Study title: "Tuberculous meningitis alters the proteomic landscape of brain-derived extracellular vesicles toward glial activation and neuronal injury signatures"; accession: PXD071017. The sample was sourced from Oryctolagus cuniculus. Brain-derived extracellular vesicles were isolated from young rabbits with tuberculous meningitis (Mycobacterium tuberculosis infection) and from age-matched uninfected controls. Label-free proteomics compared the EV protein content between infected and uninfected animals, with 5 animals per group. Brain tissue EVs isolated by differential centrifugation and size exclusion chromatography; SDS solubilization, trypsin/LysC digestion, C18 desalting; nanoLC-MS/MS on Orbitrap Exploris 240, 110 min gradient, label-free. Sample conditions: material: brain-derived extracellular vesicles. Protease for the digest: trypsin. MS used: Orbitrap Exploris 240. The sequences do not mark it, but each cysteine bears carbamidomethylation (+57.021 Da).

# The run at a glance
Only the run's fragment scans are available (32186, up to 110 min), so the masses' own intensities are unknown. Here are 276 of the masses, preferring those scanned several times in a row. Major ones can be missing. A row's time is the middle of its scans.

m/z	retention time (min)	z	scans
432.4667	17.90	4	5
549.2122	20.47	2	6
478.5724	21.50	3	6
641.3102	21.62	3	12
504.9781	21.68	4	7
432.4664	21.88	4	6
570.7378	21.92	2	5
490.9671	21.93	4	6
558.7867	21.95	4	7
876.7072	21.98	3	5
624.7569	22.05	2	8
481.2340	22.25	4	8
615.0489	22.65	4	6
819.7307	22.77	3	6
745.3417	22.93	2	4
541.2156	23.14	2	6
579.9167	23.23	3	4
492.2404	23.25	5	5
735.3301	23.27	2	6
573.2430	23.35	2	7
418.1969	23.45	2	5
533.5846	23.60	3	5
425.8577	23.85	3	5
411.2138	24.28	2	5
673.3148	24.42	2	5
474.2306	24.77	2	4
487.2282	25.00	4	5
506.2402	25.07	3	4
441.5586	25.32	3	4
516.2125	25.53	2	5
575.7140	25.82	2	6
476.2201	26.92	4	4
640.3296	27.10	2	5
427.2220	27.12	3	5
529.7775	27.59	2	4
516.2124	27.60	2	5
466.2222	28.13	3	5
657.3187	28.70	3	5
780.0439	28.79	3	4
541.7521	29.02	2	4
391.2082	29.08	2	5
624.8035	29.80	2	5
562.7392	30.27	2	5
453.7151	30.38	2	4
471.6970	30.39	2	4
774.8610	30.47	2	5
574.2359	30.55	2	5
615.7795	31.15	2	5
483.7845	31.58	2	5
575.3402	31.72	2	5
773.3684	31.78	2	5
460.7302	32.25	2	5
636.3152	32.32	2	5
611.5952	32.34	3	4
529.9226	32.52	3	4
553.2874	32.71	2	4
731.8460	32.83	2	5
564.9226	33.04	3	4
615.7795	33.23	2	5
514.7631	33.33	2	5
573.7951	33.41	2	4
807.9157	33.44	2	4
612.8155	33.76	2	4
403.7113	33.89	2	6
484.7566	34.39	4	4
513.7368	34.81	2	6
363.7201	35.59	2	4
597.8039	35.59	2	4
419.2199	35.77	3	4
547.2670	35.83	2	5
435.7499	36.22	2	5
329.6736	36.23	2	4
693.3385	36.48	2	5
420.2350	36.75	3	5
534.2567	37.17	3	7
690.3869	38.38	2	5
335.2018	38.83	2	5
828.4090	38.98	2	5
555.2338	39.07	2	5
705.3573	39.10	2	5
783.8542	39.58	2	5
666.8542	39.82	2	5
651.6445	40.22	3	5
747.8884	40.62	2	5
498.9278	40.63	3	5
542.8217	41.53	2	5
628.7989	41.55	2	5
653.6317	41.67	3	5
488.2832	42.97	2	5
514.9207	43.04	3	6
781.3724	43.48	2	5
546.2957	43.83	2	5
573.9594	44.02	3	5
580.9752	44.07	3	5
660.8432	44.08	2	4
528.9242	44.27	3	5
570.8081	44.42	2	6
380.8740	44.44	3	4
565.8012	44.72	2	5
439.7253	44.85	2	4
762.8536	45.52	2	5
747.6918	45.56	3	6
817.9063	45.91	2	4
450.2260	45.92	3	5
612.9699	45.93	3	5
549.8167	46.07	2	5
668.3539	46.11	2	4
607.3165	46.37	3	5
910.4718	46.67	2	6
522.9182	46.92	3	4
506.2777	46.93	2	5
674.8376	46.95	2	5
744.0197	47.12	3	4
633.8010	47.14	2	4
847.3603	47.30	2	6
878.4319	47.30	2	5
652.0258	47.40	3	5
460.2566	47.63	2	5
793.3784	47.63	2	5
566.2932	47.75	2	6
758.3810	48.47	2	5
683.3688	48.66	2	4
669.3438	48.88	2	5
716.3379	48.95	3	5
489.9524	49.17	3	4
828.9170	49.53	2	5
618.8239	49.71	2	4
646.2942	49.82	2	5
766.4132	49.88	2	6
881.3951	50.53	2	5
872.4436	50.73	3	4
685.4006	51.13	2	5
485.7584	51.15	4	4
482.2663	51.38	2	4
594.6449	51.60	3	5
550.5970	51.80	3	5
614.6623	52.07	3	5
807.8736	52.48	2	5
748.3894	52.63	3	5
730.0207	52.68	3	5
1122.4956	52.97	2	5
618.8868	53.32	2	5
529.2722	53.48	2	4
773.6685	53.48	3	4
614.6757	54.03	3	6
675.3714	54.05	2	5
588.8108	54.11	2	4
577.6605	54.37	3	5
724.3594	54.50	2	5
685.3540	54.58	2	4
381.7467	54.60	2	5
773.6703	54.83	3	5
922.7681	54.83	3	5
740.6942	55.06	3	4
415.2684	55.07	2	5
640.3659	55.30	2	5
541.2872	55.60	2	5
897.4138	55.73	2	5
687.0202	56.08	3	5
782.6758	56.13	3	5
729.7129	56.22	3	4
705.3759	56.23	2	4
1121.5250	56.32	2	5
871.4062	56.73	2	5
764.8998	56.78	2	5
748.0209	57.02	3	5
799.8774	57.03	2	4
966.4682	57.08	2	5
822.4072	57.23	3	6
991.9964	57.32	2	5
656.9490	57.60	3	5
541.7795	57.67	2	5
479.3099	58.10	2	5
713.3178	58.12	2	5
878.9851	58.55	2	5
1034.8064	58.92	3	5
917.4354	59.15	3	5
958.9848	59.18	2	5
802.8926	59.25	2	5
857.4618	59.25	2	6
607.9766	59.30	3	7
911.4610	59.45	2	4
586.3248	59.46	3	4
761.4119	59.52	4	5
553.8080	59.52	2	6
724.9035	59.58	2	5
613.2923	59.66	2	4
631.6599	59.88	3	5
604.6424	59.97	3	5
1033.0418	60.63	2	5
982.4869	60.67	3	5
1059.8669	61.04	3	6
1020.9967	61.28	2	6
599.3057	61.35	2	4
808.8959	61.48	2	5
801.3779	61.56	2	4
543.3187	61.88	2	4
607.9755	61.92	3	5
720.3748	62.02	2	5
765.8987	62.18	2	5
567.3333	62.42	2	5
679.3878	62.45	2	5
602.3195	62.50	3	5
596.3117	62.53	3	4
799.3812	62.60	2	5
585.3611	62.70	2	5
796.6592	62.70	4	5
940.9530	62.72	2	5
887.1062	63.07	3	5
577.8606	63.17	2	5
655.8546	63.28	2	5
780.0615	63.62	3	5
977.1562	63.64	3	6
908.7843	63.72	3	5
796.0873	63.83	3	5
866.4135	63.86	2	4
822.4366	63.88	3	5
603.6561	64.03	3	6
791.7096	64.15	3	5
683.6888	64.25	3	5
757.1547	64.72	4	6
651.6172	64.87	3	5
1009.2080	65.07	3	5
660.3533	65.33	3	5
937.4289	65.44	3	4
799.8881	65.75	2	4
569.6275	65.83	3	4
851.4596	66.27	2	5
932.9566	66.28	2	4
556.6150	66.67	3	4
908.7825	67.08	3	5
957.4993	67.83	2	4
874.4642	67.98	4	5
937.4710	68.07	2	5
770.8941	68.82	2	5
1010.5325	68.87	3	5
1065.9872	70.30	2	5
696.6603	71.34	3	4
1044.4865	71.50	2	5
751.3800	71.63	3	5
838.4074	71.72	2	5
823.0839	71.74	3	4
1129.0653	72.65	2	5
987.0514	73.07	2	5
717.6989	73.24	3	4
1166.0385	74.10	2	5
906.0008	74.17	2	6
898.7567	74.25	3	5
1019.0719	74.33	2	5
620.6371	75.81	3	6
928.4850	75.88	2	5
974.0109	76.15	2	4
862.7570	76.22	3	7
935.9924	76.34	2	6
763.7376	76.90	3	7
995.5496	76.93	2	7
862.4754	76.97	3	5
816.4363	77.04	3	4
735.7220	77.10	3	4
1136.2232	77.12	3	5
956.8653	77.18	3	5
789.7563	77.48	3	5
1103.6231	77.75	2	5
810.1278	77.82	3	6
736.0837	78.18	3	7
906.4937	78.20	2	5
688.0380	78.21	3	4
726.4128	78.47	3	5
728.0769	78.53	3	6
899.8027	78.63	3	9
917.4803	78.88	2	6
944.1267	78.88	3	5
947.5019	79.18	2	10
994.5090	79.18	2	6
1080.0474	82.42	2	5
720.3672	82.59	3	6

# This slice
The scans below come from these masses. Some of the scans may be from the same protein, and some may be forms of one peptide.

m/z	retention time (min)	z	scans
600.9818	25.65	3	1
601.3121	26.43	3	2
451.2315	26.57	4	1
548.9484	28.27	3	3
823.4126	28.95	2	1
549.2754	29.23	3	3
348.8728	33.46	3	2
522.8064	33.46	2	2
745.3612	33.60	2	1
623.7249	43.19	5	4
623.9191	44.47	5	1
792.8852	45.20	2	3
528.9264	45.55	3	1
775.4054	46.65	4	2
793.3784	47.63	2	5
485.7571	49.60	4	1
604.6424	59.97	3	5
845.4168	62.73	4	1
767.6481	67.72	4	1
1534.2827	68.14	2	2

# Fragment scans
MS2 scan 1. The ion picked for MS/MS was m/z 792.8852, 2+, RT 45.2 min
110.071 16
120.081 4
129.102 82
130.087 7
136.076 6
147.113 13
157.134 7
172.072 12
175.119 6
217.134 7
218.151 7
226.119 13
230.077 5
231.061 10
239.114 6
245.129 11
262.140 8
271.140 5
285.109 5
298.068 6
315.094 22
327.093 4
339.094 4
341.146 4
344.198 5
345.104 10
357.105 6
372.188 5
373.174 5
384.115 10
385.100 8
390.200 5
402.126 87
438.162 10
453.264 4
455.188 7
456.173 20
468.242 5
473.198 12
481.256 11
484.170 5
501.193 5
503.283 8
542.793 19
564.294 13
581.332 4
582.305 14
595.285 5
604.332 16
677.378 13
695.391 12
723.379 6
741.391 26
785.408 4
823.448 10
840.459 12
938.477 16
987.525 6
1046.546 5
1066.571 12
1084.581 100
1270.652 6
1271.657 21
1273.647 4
Ions assigned:
y1 +K 147.11
y2 +D 262.14
y3 +Q 390.20
y4 +I 503.28
y5 +T 604.33
y6 +H 741.39
y7 +V 840.46
y8 +F 987.53
y9 +P 1084.58
y9++ 542.79
b2 +DD 231.06
b3 +N 345.10
b4 +G 402.13
b5 +V 501.19
y1-H2O 129.10
y1-NH3 130.09
y3-H2O 372.19
y3-NH3 373.17
y6-H2O 723.38
y9-H2O 1066.57
b3-H2O 327.09
b4-H2O 384.12
b4-NH3 385.10
b5-NH3 484.17
a5 473.20
int(NG) 172.07
int(PF-CO) 217.13
int(DN) 230.08
int(HT) 239.11
int(PF) 245.13
int(NGV) 271.14
int(VPF) 344.20
int(PFVH) 481.26
int(PFVHT) 582.31
int(PFVHTI) 695.39
immonium H 110.07
immonium F 120.08
Leading candidate: DDNGVPFVHTIQDK
Estimated probability: 99%

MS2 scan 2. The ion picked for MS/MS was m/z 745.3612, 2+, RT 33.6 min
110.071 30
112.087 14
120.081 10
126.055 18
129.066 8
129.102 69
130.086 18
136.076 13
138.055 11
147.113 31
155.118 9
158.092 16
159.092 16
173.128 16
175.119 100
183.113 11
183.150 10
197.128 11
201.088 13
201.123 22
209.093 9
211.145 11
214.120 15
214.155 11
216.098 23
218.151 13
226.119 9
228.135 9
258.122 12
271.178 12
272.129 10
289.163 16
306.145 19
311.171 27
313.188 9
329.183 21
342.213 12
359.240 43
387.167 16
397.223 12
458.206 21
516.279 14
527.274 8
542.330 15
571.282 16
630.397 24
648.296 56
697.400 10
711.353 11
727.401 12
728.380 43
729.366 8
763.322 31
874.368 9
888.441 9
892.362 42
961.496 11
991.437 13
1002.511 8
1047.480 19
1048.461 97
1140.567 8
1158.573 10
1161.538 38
Ions assigned:
y1 +R 175.12
y2 +N 289.16
y5 +TEE 648.30
y6 +N(deam) 763.32
y7 +E 892.36
y8 +V 991.44
y9 +G 1048.46
y10 +I 1161.54
b2 +LS 201.12
b3 +Q 329.18
b7 727.40
y1-NH3 158.09
b2-H2O 183.11
b3-H2O 311.17
a2 173.13
int(SQ) 216.10
immonium R-NH3 112.09
Leading candidate: LSQIGVEN(deam)TEENR
Estimated probability: 99%

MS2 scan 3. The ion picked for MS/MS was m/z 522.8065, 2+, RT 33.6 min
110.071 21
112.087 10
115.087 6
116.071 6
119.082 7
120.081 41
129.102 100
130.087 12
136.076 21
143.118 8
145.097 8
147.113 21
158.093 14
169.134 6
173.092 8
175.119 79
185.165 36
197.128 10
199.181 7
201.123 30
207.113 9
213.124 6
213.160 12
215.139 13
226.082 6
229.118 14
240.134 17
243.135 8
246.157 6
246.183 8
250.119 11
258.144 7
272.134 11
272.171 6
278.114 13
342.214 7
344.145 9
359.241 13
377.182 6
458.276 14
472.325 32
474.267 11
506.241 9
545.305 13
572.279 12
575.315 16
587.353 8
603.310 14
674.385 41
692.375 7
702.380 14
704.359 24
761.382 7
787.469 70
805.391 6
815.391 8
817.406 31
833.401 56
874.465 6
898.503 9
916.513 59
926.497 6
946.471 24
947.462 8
Ions assigned:
y1 +R 175.12
y3 +AL 359.24
y4 +I 472.33
y5 +D 587.35
y6 +S 674.39
y7 +L 787.47
y8 +E 916.51
b2 +KE 258.14
y1-NH3 158.09
y3-NH3 342.21
y8-H2O 898.50
b2-H2O 240.13
immonium R-NH3 112.09
Leading candidate: KELSDIALR
Estimated probability: 99%
Probable co-eluting peptide: VEDVEALDR, 2+, precursor 523.26. Ions: b2 229.12, b3 344.15, y4 474.27, y5 603.31, y6 702.38, y7 817.41

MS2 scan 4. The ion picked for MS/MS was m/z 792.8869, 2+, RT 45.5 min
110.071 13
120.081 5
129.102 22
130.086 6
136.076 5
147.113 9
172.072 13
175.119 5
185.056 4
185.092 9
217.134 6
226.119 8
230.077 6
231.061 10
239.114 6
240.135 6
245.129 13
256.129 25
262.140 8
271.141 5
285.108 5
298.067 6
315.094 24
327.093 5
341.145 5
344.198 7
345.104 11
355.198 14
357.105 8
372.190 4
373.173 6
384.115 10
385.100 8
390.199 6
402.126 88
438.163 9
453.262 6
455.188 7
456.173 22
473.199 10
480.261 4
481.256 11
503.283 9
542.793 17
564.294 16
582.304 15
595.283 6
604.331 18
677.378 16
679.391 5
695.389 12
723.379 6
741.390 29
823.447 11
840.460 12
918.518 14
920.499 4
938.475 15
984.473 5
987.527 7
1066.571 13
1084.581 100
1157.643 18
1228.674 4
Same precursor as scan 1 and at about the same time. Shared peaks include scan 1's y3, y4, y5, y6, y7, y8, y9 and y9++.
Ions assigned:
y1 +K 147.11
y2 +D 262.14
y3 +Q 390.20
y4 +I 503.28
y5 +T 604.33
y6 +H 741.39
y7 +V 840.46
y8 +F 987.53
y9 +P 1084.58
y9++ 542.79
b2 +DD 231.06
b3 +N 345.10
b4 +G 402.13
y1-H2O 129.10
y1-NH3 130.09
y3-H2O 372.19
y3-NH3 373.17
y6-H2O 723.38
y9-H2O 1066.57
b3-H2O 327.09
b4-H2O 384.12
b4-NH3 385.10
int(NG) 172.07
int(PF-CO) 217.13
int(DN) 230.08
int(HT) 239.11
int(PF) 245.13
int(NGV) 271.14
int(VPF) 344.20
int(HTIQ) 480.26
int(PFVH) 481.26
int(PFVHT) 582.30
int(PFVHTI) 695.39
immonium H 110.07
immonium F 120.08
Leading candidate: DDNGVPFVHTIQDK
Estimated probability: 99%

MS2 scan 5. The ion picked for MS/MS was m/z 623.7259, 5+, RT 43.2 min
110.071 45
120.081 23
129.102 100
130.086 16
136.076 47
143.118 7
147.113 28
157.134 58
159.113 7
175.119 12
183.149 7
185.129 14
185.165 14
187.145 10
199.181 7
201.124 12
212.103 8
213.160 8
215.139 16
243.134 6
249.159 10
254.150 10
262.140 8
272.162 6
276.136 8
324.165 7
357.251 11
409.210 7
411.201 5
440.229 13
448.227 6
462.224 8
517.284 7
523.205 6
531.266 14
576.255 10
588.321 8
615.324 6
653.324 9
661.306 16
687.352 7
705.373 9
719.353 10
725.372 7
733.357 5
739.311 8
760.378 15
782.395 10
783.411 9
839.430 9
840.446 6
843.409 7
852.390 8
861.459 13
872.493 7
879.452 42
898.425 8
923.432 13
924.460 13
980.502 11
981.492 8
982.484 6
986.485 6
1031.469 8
Ions assigned:
y1 +K 147.11
y3 +PI 357.25
y4 +C 517.28
y5 +A 588.32
y6 +H 725.37
y7 +G 782.40
y8 +P 879.45
y8++ 440.23
y9 +T 980.50
y13++ 719.35
y14++ +K 783.41
b2 +AL 185.13
b3 +S 272.16
b6 +DHH 661.31
b7 +V 760.38
b8 +Y 923.43
b8++ 462.22
y1-H2O 129.10
y1-NH3 130.09
y13-CH4SO++ 687.35
b3-H2O 254.15
b12-H2O++ 653.32
a2 157.13
int(TL-CO) 187.15
int(LS) 201.12
int(PN) 212.10
int(TL) 215.14
int(LE) 243.13
immonium H 110.07
immonium Y 136.08
Leading candidate: ALSDHHVYLEGTLLKPNM(ox)VTPGHACPIK
Estimated probability: 99%

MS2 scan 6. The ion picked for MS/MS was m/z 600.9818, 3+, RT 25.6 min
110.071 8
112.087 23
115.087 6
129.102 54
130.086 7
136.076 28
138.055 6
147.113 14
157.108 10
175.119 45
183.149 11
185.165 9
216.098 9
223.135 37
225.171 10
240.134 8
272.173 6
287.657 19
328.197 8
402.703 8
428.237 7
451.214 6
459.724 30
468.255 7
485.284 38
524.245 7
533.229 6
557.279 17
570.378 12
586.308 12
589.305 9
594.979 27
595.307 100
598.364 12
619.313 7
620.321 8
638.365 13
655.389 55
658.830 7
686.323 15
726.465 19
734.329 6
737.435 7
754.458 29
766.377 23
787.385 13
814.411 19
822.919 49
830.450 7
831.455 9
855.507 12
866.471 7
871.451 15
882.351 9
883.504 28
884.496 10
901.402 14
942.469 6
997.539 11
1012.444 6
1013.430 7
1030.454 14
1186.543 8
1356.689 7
Ions assigned:
y1 +R 175.12
y3++ +NR 223.14
y4++ +E 287.66
y6++ +TE 402.70
y7++ +N 459.72
y8++ +E 524.25
y11++ +IGV 658.83
y13++ +SQ 766.38
y14++ +L 822.92
b4 485.28
b5 +I 598.36
b6 +G 655.39
b6++ 328.20
b7 +V 754.46
b8 +E 883.50
b9 +N 997.54
b12 +TEE 1356.69
y1-H2O 157.11
y3-NH3 428.24
y4-NH3 557.28
y5-NH3 686.32
y7-NH3++ 451.21
y8-NH3 1030.45
y10-NH3 1186.54
y14-NH3++ 814.41
b4-NH3 468.26
b6-NH3 638.37
b7-NH3 737.44
b8-NH3 866.47
a7 726.47
a8 855.51
prec-H2O+++ 594.98
prec-NH3+++ 595.31
int(SQ) 216.10
immonium R-NH3 112.09
Leading candidate: RLSQIGVENTEENRR
Estimated probability: 99%

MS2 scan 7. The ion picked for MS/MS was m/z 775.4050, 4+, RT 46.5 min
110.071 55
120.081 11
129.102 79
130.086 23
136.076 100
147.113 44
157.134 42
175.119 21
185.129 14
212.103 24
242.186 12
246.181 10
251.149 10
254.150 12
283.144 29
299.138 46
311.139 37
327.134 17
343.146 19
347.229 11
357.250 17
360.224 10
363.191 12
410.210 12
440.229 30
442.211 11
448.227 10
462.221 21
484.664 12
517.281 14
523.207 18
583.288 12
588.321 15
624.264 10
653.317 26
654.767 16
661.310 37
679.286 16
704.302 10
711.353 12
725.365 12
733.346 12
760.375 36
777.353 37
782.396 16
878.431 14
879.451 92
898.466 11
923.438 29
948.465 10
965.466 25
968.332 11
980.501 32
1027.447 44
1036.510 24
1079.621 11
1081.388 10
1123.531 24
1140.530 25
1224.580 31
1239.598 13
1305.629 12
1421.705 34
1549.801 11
Relative to scan 5, this peptide measures about 16.00 Da lighter. The peaks in common include that scan's y1, y3, y4, y5, y7, y8, y8++ and y9. Shifted by that mass, divided by the ion's charge: that scan's y13++ to 711.35.
Ions assigned:
y1 +K 147.11
y3 +PI 357.25
y4 +C 517.28
y5 +A 588.32
y6++ +H 363.19
y7 +G 782.40
y8 +P 879.45
y8++ 440.23
y9 +T 980.50
y13 1421.71
y13++ 711.35
b2 +AL 185.13
b6 661.31
b7 +V 760.38
b8 +Y 923.44
b8++ 462.22
b9 +L 1036.51
b10++ +E 583.29
b14 1549.80
y1-H2O 129.10
y1-NH3 130.09
y2-H2O 242.19
b3-H2O 254.15
b12-H2O 1305.63
b12-H2O++ 653.32
a2 157.13
int(PN) 212.10
int(PNM) 343.15
int(PNMV) 442.21
int(PGHAC) 523.21
immonium H 110.07
immonium Y 136.08
Leading candidate: ALSDHHVYLEGTLLKPNMVTPGHACPIK
Estimated probability: 99%
Probable co-eluting peptide: YYTSASGDEMVSLK, 2+, precursor 775.86. Ions: b2 327.13, y3 347.23, y8 878.43, y9 965.47, y11 1123.53, y12 1224.58

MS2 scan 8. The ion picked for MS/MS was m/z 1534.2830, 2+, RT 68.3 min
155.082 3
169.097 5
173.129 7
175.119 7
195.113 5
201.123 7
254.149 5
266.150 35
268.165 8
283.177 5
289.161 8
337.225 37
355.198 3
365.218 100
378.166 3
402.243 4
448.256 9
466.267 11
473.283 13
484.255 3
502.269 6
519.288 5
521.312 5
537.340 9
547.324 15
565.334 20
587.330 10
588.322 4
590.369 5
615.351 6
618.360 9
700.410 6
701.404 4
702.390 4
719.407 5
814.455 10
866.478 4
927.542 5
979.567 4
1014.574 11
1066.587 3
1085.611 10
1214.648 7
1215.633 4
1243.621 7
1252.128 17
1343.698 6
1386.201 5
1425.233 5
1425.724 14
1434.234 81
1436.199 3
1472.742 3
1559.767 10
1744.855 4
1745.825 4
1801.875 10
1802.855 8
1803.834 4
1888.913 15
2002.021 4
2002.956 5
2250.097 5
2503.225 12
Ions assigned:
y1 +R 175.12
y2 +N 289.16
y3 +I 402.24
y4 +A 473.28
y5 +N 587.33
y6 +L 700.41
y7 +N 814.46
y8 +L 927.54
y9 +S 1014.57
y10 +A 1085.61
y11 +E 1214.65
y12 +E 1343.70
y13 +E 1472.74
y14 +S 1559.77
y16 +GQ 1744.86
y17 +G 1801.88
y18 +S 1888.91
y19 +L 2002.02
y21 +TF 2250.10
y24 +PGV 2503.23
y24++ 1252.13
y28++ 1434.23
b2 +TV 201.12
b5 +PPA 466.27
b6 +V 565.33
b8 +PG 719.41
b11 +VTF 1066.59
y24-NH3++ 1243.62
y28-H2O++ 1425.23
y28-NH3++ 1425.72
b5-H2O 448.26
b6-H2O 547.32
b8-H2O 701.40
a2 173.13
a6 537.34
int(PG) 155.08
int(PA) 169.10
int(PP) 195.11
int(VPG) 254.15
int(PPA) 266.15
int(PAV) 268.17
int(PGVT) 355.20
int(VPPA) 365.22
int(PGVTF) 502.27
int(PAVPGV) 521.31
int(PGVTFL) 615.35
Leading candidate: TVPPAVPGVTFLSGGQSEEEASLNLNAINR
Estimated probability: 99%

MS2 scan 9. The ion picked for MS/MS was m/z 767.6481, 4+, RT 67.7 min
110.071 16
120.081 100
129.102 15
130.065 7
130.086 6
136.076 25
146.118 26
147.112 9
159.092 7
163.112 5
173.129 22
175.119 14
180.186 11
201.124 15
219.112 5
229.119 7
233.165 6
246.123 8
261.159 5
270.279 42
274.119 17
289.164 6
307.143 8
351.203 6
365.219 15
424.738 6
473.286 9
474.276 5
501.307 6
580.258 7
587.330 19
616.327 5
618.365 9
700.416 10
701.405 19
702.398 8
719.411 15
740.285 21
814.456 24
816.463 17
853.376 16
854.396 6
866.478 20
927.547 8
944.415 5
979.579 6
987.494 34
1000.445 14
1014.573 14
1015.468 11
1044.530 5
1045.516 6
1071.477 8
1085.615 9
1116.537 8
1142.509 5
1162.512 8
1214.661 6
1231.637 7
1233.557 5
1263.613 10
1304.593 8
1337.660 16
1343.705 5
The same neutral mass as scan 8, at another charge. Shared peaks include that scan's y5, y6, y7, y8, y9, y10, y11 and y12.
Ions assigned:
y1 +R 175.12
y2 +N 289.16
y4 +AI 473.29
y5 +N 587.33
y6 +L 700.42
y7 +N 814.46
y8 +L 927.55
y9 +S 1014.57
y10 +A 1085.62
y11 +E 1214.66
y12 +E 1343.71
b2 +TV 201.12
b8 719.41
y21-H2O++ 1116.54
b8-H2O 701.41
a2 173.13
int(VPPA) 365.22
immonium F 120.08
Leading candidate: TVPPAVPGVTFLSGGQSEEEASLNLNAINR
Estimated probability: 90%

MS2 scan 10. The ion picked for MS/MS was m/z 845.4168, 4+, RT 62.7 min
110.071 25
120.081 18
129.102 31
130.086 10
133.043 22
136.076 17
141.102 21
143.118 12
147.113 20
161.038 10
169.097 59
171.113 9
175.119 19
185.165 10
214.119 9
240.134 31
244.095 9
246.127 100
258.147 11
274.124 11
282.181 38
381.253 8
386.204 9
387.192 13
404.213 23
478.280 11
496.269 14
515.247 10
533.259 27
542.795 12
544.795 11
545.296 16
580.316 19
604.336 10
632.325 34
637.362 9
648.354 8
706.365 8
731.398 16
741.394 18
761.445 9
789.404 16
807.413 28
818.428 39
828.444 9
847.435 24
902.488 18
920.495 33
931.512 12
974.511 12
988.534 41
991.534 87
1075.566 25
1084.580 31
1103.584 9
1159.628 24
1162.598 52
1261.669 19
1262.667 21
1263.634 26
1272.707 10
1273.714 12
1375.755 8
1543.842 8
Compared with scan 4, the neutral mass is about 1793.88 Da heavier. Recurring here: that scan's y1, y5, y6, y9 and y9++.
Ions assigned:
y1 +K 147.11
y5 604.34
y6 +H 741.39
y9 +PFV 1084.58
y9++ 542.80
b2 +CI 274.12
y1-H2O 129.10
y1-NH3 130.09
a1 133.04
a2 246.13
int(GGV) 214.12
immonium H 110.07
immonium F 120.08
immonium Y 136.08
Leading candidate: CIGGVIFFHETLYQKDDN(deam)GVPFVHTIQDK
Estimated probability: 50%

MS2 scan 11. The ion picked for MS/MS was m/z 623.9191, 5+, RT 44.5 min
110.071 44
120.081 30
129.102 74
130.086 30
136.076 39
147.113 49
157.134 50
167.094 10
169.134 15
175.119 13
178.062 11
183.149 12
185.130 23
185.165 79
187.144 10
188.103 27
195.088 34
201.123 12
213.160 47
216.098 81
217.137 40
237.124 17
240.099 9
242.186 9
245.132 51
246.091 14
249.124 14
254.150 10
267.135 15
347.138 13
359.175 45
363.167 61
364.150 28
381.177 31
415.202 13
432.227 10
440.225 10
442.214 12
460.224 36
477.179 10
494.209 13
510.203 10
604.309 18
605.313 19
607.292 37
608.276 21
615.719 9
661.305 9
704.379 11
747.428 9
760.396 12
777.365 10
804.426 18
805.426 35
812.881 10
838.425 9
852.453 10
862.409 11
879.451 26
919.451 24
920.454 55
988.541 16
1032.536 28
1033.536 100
Ions assigned:
y1 +K 147.11
y8 879.45
y8++ 440.23
b2 +AL 185.13
b6 661.31
b25+++ 920.45
y1-H2O 129.10
y1-NH3 130.09
y2-H2O 242.19
y8-NH3 862.41
b3-H2O 254.15
a2 157.13
int(ACPI) 442.21
immonium H 110.07
immonium Y 136.08
Leading candidate: ALSDHHVYLEGTLLKPN(deam)M(ox)VTPGHACPIK
Estimated probability: 20%
Close rivals: ALSDHHVYLEGTLLKPNM(ox)VTPGHACPIK selected as M+1, probability 5%
The 1 Da shift has two readings: isotope or deamidation.

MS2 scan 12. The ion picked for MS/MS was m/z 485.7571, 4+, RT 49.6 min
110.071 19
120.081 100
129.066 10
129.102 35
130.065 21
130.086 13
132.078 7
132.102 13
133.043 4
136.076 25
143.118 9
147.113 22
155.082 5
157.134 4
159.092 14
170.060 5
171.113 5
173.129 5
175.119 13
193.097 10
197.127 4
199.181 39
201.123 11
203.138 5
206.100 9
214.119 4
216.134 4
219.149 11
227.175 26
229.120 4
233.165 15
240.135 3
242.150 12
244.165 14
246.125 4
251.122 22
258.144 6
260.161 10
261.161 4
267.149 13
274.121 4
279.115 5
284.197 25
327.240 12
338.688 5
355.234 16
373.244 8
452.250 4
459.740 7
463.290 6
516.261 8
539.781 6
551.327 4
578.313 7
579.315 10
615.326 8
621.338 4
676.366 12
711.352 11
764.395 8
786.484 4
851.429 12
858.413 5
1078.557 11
Ions assigned:
y1 +K 147.11
y4 +LYQ 551.33
y7++ +HET 459.74
b5 516.26
b6 +V 615.33
y1-H2O 129.10
y1-NH3 130.09
y2-NH3 258.14
y6-NH3 764.40
b3-NH3++ 193.10
int(GGV) 214.12
immonium H 110.07
immonium F 120.08
immonium C(cam) 133.04
immonium Y 136.08
Leading candidate: KCIGGVIFFHETLYQK
Estimated probability: 90%
Probable co-eluting peptide: MFVGGLSWDTSKK, 3+, precursor 485.91. Ions: b2 279.12, y4 463.29, y5 578.31, y7 851.43, y10 1078.56

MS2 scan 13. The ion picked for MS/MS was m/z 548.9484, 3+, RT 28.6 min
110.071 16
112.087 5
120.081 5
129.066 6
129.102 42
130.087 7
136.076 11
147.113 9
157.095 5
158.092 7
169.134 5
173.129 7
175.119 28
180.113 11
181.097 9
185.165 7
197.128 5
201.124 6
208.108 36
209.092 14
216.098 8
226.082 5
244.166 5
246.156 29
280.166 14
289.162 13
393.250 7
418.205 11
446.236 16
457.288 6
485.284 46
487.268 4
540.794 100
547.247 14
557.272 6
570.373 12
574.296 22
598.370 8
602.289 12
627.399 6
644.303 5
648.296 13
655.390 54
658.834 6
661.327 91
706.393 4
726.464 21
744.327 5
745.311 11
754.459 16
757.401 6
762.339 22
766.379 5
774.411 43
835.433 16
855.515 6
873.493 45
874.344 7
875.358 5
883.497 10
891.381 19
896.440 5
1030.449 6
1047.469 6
Compared with scan 6, the neutral mass is about 156.10 Da lighter. The peaks in common include that scan's b4, b5, b6, b7, b8 and y1.
Ions assigned:
y1 +R 175.12
y2 +N 289.16
y3 +E 418.21
y4 +E 547.25
y5 +T 648.30
y6 +N 762.34
y7 +E 891.38
y9 +GV 1047.47
b4 485.28
b5 +I 598.37
b6 +G 655.39
b7 +V 754.46
b8 +E 883.50
y1-NH3 158.09
y6-H2O 744.33
y6-NH3 745.31
y9-NH3 1030.45
b10-H2O++ 540.79
a4 457.29
a5 570.37
a6 627.40
a7 726.46
immonium R-NH3 112.09
Leading candidate: RLSQIGVENTEENR
Estimated probability: 99%
Probable co-eluting peptide: QPVLSQAEAR, 2+, precursor 549.80. Ions: y2 246.16, y4 446.24, y5 574.30, y6 661.33, y7 774.41

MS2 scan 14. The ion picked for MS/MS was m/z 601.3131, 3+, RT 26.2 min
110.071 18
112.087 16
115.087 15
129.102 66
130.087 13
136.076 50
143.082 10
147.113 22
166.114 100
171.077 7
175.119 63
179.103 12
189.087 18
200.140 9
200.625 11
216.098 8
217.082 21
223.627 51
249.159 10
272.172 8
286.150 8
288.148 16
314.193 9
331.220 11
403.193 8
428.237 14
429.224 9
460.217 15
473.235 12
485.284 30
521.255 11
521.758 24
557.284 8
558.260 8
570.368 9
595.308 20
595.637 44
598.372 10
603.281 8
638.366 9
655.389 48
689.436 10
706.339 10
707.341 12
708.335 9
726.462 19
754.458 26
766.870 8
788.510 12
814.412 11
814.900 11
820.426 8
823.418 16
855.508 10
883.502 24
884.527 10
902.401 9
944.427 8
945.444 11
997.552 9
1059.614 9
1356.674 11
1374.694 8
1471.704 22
Against scan 6, the neutral mass is about 0.99 Da heavier. The peaks in common include that scan's b4, b5, b6, b7, b8, b9, b12 and y1. Shifted by that mass, divided by the ion's charge: that scan's y3++ to 223.63, y4++ to 288.15, y6++ to 403.19, y7++ to 460.22, y13++ to 766.87.
Ions assigned:
y1 +R 175.12
y2 +R 331.22
y2++ 166.11
y3++ +N(deam) 223.63
y4++ +E 288.15
y6++ +TE 403.19
y7++ +N 460.22
y13++ 766.87
y14++ +L 823.42
b4 485.28
b5 +I 598.37
b6 +G 655.39
b7 +V 754.46
b8 +E 883.50
b9 +N 997.55
b12 +TEE 1356.67
b13 +N(deam) 1471.70
b14++ +R 814.41
y2-NH3 314.19
y3-H2O 428.24
y3-NH3 429.22
y4-H2O 557.28
y4-NH3 558.26
y7-NH3 902.40
y14-NH3++ 814.90
b6-NH3 638.37
a7 726.46
a8 855.51
prec-H2O+++ 595.31
prec-NH3+++ 595.64
int(SQ) 216.10
immonium R-NH3 112.09
Leading candidate: RLSQIGVENTEEN(deam)RR
Estimated probability: 99%

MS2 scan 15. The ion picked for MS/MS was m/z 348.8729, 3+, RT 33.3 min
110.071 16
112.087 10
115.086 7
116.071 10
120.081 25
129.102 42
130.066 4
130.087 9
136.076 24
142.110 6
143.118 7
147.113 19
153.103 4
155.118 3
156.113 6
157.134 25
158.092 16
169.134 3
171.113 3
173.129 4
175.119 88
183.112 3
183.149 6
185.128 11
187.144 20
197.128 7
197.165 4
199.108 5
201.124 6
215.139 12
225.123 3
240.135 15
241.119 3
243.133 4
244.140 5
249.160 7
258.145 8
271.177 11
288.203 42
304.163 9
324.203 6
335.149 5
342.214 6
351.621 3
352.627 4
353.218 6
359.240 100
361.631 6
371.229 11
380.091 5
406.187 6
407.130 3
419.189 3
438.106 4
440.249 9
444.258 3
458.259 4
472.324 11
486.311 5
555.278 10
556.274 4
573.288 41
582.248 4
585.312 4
Same neutral mass as scan 3, at another charge and at about the same time. Recurring here: that scan's b2, y1, y3 and y4.
Ions assigned:
y1 +R 175.12
y2 +L 288.20
y3 +A 359.24
y4 +I 472.32
b2 +KE 258.15
b3 +L 371.23
b4 +S 458.26
b5 +D 573.29
y1-NH3 158.09
y2-NH3 271.18
y3-NH3 342.21
b2-H2O 240.14
b2-NH3 241.12
b3-H2O 353.22
b4-H2O 440.25
b5-H2O 555.28
int(IA-CO) 157.13
int(LS-CO) 173.13
int(LS-H2O) 183.11
int(IA) 185.13
int(LS) 201.12
int(EL-CO) 215.14
int(EL-H2O) 225.12
int(EL) 243.13
immonium R-NH3 112.09
Leading candidate: KELSDIALR
Estimated probability: 99%

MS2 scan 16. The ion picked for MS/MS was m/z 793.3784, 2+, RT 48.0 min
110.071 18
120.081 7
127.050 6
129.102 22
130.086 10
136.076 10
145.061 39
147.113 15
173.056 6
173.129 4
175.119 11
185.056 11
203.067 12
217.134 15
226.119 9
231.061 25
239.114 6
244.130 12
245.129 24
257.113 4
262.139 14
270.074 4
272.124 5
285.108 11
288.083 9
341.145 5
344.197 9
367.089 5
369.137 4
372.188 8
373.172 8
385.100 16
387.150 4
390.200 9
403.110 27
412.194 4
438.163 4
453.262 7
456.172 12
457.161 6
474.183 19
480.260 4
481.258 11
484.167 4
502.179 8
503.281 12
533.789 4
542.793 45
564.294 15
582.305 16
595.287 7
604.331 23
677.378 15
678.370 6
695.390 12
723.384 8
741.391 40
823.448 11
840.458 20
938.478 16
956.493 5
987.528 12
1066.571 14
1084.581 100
Against scan 4, this peptide measures about 0.98 Da heavier. Shared peaks include scan 4's y3, y4, y5, y6, y7, y8, y9 and y9++. Shifted by that mass: that scan's b4 to 403.11.
Ions assigned:
y1 +K 147.11
y2 +D 262.14
y3 +Q 390.20
y4 +I 503.28
y5 +T 604.33
y6 +H 741.39
y7 +V 840.46
y8 +F 987.53
y9 +P 1084.58
y9++ 542.79
b2 +DD 231.06
b4 +N(deam)G 403.11
b5 +V 502.18
y1-H2O 129.10
y1-NH3 130.09
y2-H2O 244.13
y3-H2O 372.19
y3-NH3 373.17
y6-H2O 723.38
y9-H2O 1066.57
y9-H2O++ 533.79
b4-H2O 385.10
b5-H2O 484.17
a2 203.07
a5 474.18
int(N(deam)G-CO) 145.06
int(N(deam)G) 173.06
int(PF-CO) 217.13
int(HT) 239.11
int(PF) 245.13
int(N(deam)GV) 272.12
int(DN(deam)G) 288.08
int(VPF) 344.20
int(DN(deam)GV) 387.15
int(HTIQ) 480.26
int(PFVH) 481.26
int(PFVHT) 582.31
int(PFVHTI) 695.39
immonium H 110.07
immonium F 120.08
Leading candidate: DDN(deam)GVPFVHTIQDK
Estimated probability: 95%

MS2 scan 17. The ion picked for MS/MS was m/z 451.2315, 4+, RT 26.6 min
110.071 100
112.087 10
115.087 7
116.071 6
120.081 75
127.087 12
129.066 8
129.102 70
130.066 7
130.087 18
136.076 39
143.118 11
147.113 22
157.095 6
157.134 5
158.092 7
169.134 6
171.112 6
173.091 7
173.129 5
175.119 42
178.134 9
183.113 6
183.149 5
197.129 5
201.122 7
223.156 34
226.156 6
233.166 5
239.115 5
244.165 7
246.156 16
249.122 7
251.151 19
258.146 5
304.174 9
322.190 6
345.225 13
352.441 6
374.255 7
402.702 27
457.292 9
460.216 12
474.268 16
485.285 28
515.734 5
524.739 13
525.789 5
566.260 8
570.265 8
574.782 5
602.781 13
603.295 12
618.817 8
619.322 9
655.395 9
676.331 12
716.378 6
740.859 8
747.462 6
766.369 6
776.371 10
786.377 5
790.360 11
The same neutral mass as scan 14, at another charge and at about the same time. A modification may sit on another residue here, which would move the fragments between the two sites. Recurring here: scan 14's b4, b6, y1 and y7++.
Ions assigned:
y1 +R 175.12
y6++ 402.70
y7++ +N(deam) 460.22
y8++ +E 524.74
y10++ +GV 602.78
b4 485.29
b6 +IG 655.40
y1-NH3 158.09
y6-H2O 786.38
y8-H2O++ 515.73
b2-NH3++ 127.09
a4 457.29
immonium R-NH3 112.09
Leading candidate: RLSQIGVEN(deam)TEENRR
Estimated probability: 98%

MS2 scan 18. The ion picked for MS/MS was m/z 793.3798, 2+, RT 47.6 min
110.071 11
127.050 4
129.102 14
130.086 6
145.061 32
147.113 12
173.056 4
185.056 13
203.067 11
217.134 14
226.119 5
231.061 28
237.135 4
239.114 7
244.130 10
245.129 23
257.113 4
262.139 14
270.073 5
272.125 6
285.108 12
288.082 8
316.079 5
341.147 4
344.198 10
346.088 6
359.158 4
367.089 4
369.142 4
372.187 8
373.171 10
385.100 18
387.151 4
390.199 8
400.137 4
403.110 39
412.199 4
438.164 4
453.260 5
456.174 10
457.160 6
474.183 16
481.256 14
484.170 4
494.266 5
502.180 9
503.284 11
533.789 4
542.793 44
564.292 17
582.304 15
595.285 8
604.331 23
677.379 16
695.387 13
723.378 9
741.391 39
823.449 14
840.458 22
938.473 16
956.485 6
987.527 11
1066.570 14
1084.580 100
The same precursor as scan 16 and at about the same time. Shared peaks include that scan's y3, y4, y5, y6, y7, y8, y9 and y9++.
Ions assigned:
y1 +K 147.11
y2 +D 262.14
y3 +Q 390.20
y4 +I 503.28
y5 +T 604.33
y6 +H 741.39
y7 +V 840.46
y8 +F 987.53
y8++ 494.27
y9 +P 1084.58
y9++ 542.79
b2 +DD 231.06
b3 +N(deam) 346.09
b4 +G 403.11
b5 +V 502.18
y1-H2O 129.10
y1-NH3 130.09
y2-H2O 244.13
y3-H2O 372.19
y3-NH3 373.17
y6-H2O 723.38
y9-H2O 1066.57
y9-H2O++ 533.79
b4-H2O 385.10
b5-H2O 484.17
a2 203.07
a5 474.18
int(N(deam)G-CO) 145.06
int(N(deam)G) 173.06
int(PF-CO) 217.13
int(VH) 237.14
int(HT) 239.11
int(PF) 245.13
int(N(deam)GV) 272.13
int(DN(deam)G) 288.08
int(VPF) 344.20
int(DN(deam)GV) 387.15
int(PFVH) 481.26
int(PFVHT) 582.30
int(PFVHTI) 695.39
immonium H 110.07
Leading candidate: DDN(deam)GVPFVHTIQDK
Estimated probability: 99%

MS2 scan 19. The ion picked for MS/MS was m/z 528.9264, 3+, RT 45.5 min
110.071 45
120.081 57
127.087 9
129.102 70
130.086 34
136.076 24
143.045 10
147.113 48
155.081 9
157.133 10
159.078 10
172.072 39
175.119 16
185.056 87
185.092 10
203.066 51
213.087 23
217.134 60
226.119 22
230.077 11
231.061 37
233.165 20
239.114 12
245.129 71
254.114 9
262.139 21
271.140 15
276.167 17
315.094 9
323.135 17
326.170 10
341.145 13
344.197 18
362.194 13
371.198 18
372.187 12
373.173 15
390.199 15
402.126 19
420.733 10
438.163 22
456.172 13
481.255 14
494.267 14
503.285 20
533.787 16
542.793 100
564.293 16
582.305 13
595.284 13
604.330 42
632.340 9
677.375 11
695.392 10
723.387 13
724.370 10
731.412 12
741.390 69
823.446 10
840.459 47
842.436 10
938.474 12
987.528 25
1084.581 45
The same neutral mass as scan 1, in a different charge state and at about the same time. Shared peaks include scan 1's y3, y4, y5, y6, y7, y8, y9 and y9++.
Ions assigned:
y1 +K 147.11
y2 +D 262.14
y3 +Q 390.20
y4 +I 503.29
y5 +T 604.33
y6 +H 741.39
y6++ 371.20
y7 +V 840.46
y7++ 420.73
y8 +F 987.53
y8++ 494.27
y9 +P 1084.58
y9++ 542.79
b2 +DD 231.06
b4 +NG 402.13
y1-H2O 129.10
y1-NH3 130.09
y3-H2O 372.19
y3-NH3 373.17
y6-H2O++ 362.19
y9-H2O++ 533.79
a2 203.07
int(NG) 172.07
int(PF-CO) 217.13
int(DN) 230.08
int(HT) 239.11
int(PF) 245.13
int(NGV) 271.14
int(VPF) 344.20
int(PFVH) 481.26
int(PFVHT) 582.31
int(PFVHTI) 695.39
immonium H 110.07
immonium F 120.08
Leading candidate: DDNGVPFVHTIQDK
Estimated probability: 99%

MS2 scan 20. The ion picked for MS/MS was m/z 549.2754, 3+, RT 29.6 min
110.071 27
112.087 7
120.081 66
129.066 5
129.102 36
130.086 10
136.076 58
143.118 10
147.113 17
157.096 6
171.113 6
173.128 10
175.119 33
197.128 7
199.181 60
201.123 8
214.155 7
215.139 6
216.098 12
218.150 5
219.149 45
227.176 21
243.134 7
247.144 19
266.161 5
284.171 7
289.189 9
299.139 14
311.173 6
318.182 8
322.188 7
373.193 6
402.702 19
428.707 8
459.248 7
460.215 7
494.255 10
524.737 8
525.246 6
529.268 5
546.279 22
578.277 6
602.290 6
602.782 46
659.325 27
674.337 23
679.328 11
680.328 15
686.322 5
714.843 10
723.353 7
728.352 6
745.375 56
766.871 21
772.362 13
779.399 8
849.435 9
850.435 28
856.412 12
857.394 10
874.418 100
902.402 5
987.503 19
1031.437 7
Relative to scan 17, this peptide measures about 156.09 Da lighter. Shared peaks include that scan's y1, y6++, y7++, y8++ and y10++.
Ions assigned:
y1 +R 175.12
y6++ 402.70
y7++ +N(deam) 460.22
y8++ +E 524.74
y10++ +GV 602.78
y11++ +I 659.33
y12++ +Q 723.35
y13++ +S 766.87
b2 +LS 201.12
y5-NH3 686.32
y7-NH3 902.40
y8-NH3 1031.44
y12-NH3++ 714.84
b3-H2O 311.17
a2 173.13
immonium R-NH3 112.09
Leading candidate: LSQIGVEN(deam)TEENRR
Estimated probability: 95%

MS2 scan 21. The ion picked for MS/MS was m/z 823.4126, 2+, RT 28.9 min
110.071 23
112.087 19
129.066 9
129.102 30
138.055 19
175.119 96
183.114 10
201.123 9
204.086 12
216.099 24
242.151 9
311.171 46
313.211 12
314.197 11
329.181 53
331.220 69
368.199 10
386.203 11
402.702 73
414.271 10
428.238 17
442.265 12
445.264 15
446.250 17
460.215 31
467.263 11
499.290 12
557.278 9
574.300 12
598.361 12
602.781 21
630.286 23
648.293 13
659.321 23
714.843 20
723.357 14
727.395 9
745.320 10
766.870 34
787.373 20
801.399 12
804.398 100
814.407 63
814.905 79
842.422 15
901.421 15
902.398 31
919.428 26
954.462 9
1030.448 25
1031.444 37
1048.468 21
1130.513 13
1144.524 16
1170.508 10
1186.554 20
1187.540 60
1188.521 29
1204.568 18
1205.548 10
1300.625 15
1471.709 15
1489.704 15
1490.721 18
Same neutral mass as scan 20, in a different charge state. Recurring here: scan 20's b2, y1, y7++, y10++, y11++, y12++ and y13++.
Ions assigned:
y1 +R 175.12
y2 +R 331.22
y3 +N 445.26
y4 +E 574.30
y6 +TE 804.40
y7 +N(deam) 919.43
y7++ 460.22
y8 +E 1048.47
y10 +GV 1204.57
y10++ 602.78
y11++ +I 659.32
y12++ +Q 723.36
y13++ +S 766.87
b2 +LS 201.12
b3 +Q 329.18
b4 +I 442.27
b5 +G 499.29
b6 +V 598.36
b7 +E 727.40
b8 +N(deam) 842.42
b13 1471.71
y2-H2O 313.21
y2-NH3 314.20
y3-NH3 428.24
y4-NH3 557.28
y6-NH3 787.37
y7-H2O 901.42
y7-NH3 902.40
y8-H2O 1030.45
y8-NH3 1031.44
y9-NH3 1130.51
y10-H2O 1186.55
y10-NH3 1187.54
y11-NH3 1300.63
y12-NH3++ 714.84
b2-H2O 183.11
b3-H2O 311.17
a4 414.27
prec-H2O++ 814.41
prec-NH3++ 814.91
int(SQ) 216.10
int(QI) 242.15
int(SQIG) 386.20
immonium R-NH3 112.09
Leading candidate: LSQIGVEN(deam)TEENRR
Estimated probability: 99%

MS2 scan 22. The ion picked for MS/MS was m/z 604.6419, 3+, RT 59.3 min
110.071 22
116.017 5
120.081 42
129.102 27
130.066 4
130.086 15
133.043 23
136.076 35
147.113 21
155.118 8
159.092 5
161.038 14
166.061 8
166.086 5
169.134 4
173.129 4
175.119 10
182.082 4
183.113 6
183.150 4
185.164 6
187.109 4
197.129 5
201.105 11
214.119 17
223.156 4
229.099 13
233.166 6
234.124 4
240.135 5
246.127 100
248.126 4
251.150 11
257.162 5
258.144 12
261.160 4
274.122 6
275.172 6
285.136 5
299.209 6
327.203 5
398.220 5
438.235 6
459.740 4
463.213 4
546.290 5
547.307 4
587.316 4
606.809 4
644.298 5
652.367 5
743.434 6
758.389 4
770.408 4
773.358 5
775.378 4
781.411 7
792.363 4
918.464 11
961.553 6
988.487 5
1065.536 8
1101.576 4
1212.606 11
Ions assigned:
y1 +K 147.11
y2 +Q 275.17
y3 +Y 438.24
y5 +TL 652.37
y6 +E 781.41
y7 +H 918.46
y7++ 459.74
y8 +F 1065.54
y9 +F 1212.61
y9++ 606.81
b2 +CI 274.12
y1-H2O 129.10
y1-NH3 130.09
y2-H2O 257.16
y2-NH3 258.14
a1 133.04
a2 246.13
int(GGV) 214.12
int(IF-CO) 233.17
int(IF) 261.16
int(FH) 285.14
int(IGGV) 327.20
immonium H 110.07
immonium F 120.08
immonium Y 136.08
Leading candidate: CIGGVIFFHETLYQK
Estimated probability: 99%

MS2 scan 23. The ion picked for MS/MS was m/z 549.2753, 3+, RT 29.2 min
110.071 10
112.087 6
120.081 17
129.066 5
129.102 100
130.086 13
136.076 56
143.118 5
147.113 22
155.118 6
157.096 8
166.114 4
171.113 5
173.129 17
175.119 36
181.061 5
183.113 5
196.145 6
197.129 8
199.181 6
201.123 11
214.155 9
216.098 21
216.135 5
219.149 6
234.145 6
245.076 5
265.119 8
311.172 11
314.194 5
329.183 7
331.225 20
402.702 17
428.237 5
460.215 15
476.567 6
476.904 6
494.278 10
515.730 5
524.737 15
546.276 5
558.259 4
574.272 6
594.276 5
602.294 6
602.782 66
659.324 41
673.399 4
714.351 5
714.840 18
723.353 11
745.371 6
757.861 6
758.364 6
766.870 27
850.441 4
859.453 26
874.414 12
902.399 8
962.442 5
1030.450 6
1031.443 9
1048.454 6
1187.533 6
The same precursor as scan 20 and at about the same time. A modification may sit on another residue here, which would move the fragments between the two sites. The peaks in common include that scan's b2, y1, y7++, y8++, y10++, y11++, y12++ and y13++.
Ions assigned:
y1 +R 175.12
y2++ +R 166.11
y7++ 460.22
y8++ +E 524.74
y9++ +V 574.27
y10++ +G 602.78
y11++ +I 659.32
y12++ +Q 723.35
y13++ +S 766.87
b2 +LS 201.12
b3 +Q 329.18
y2-NH3 314.19
y3-H2O 428.24
y4-NH3 558.26
y7-NH3 902.40
y8-H2O 1030.45
y8-NH3 1031.44
y8-H2O++ 515.73
y10-NH3 1187.53
y12-H2O++ 714.35
y12-NH3++ 714.84
y13-H2O++ 757.86
y13-NH3++ 758.36
b2-H2O 183.11
b3-H2O 311.17
a2 173.13
int(GV-CO) 129.10
int(IG-CO) 143.12
int(GV) 157.10
int(IG) 171.11
int(SQ) 216.10
int(EN(deam)) 245.08
immonium R-NH3 112.09
Leading candidate: LSQIGVENTEEN(deam)RR
Estimated probability: 55%
Close rivals: LSQIGVEN(deam)TEENRR, probability 45%
These differ only in where the modification sits.

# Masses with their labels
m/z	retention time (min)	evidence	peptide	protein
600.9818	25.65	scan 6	RLSQIGVENTEENRR	ALDOC
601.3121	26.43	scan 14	RLSQIGVENTEEN(deam)RR	ALDOC
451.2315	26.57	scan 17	RLSQIGVEN(deam)TEENRR	ALDOC
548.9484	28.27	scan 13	RLSQIGVENTEENR	ALDOC
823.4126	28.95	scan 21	LSQIGVEN(deam)TEENRR	ALDOC
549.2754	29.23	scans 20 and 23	LSQIGVEN(deam)TEENRR	ALDOC
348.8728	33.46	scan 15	KELSDIALR	ALDOC
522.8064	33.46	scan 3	KELSDIALR	ALDOC
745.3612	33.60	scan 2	LSQIGVEN(deam)TEENR	ALDOC
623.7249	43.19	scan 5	ALSDHHVYLEGTLLKPNM(ox)VTPGHACPIK	ALDOC
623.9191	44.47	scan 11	ALSDHHVYLEGTLLKPN(deam)M(ox)VTPGHACPIK (only a guess)	ALDOC, if the peptide is right
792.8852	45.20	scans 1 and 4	DDNGVPFVHTIQDK	ALDOC
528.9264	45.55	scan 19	DDNGVPFVHTIQDK	ALDOC
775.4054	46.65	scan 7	ALSDHHVYLEGTLLKPNMVTPGHACPIK	ALDOC
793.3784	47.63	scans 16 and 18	DDN(deam)GVPFVHTIQDK	ALDOC
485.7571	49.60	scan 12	KCIGGVIFFHETLYQK	ALDOC
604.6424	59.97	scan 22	CIGGVIFFHETLYQK	ALDOC
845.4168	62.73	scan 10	CIGGVIFFHETLYQKDDN(deam)GVPFVHTIQDK (uncertain)	ALDOC, if the peptide is right
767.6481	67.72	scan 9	TVPPAVPGVTFLSGGQSEEEASLNLNAINR	ALDOC
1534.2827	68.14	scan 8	TVPPAVPGVTFLSGGQSEEEASLNLNAINR	ALDOC

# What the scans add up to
- Scans 1, 2, 3, 4, 5, 6, 7, 8, 9, 12, 13, 14, 15, 16, 17, 18, 19, 20, 21, 22 and 23: 10 peptides of Fructose-bisphosphate aldolase (ALDOC, G1T652). These scans cover residues 14-22, 43-57, 72-101, 216-243 and 260-289 of its 364 residues. Scans 10 and 11 may belong here too.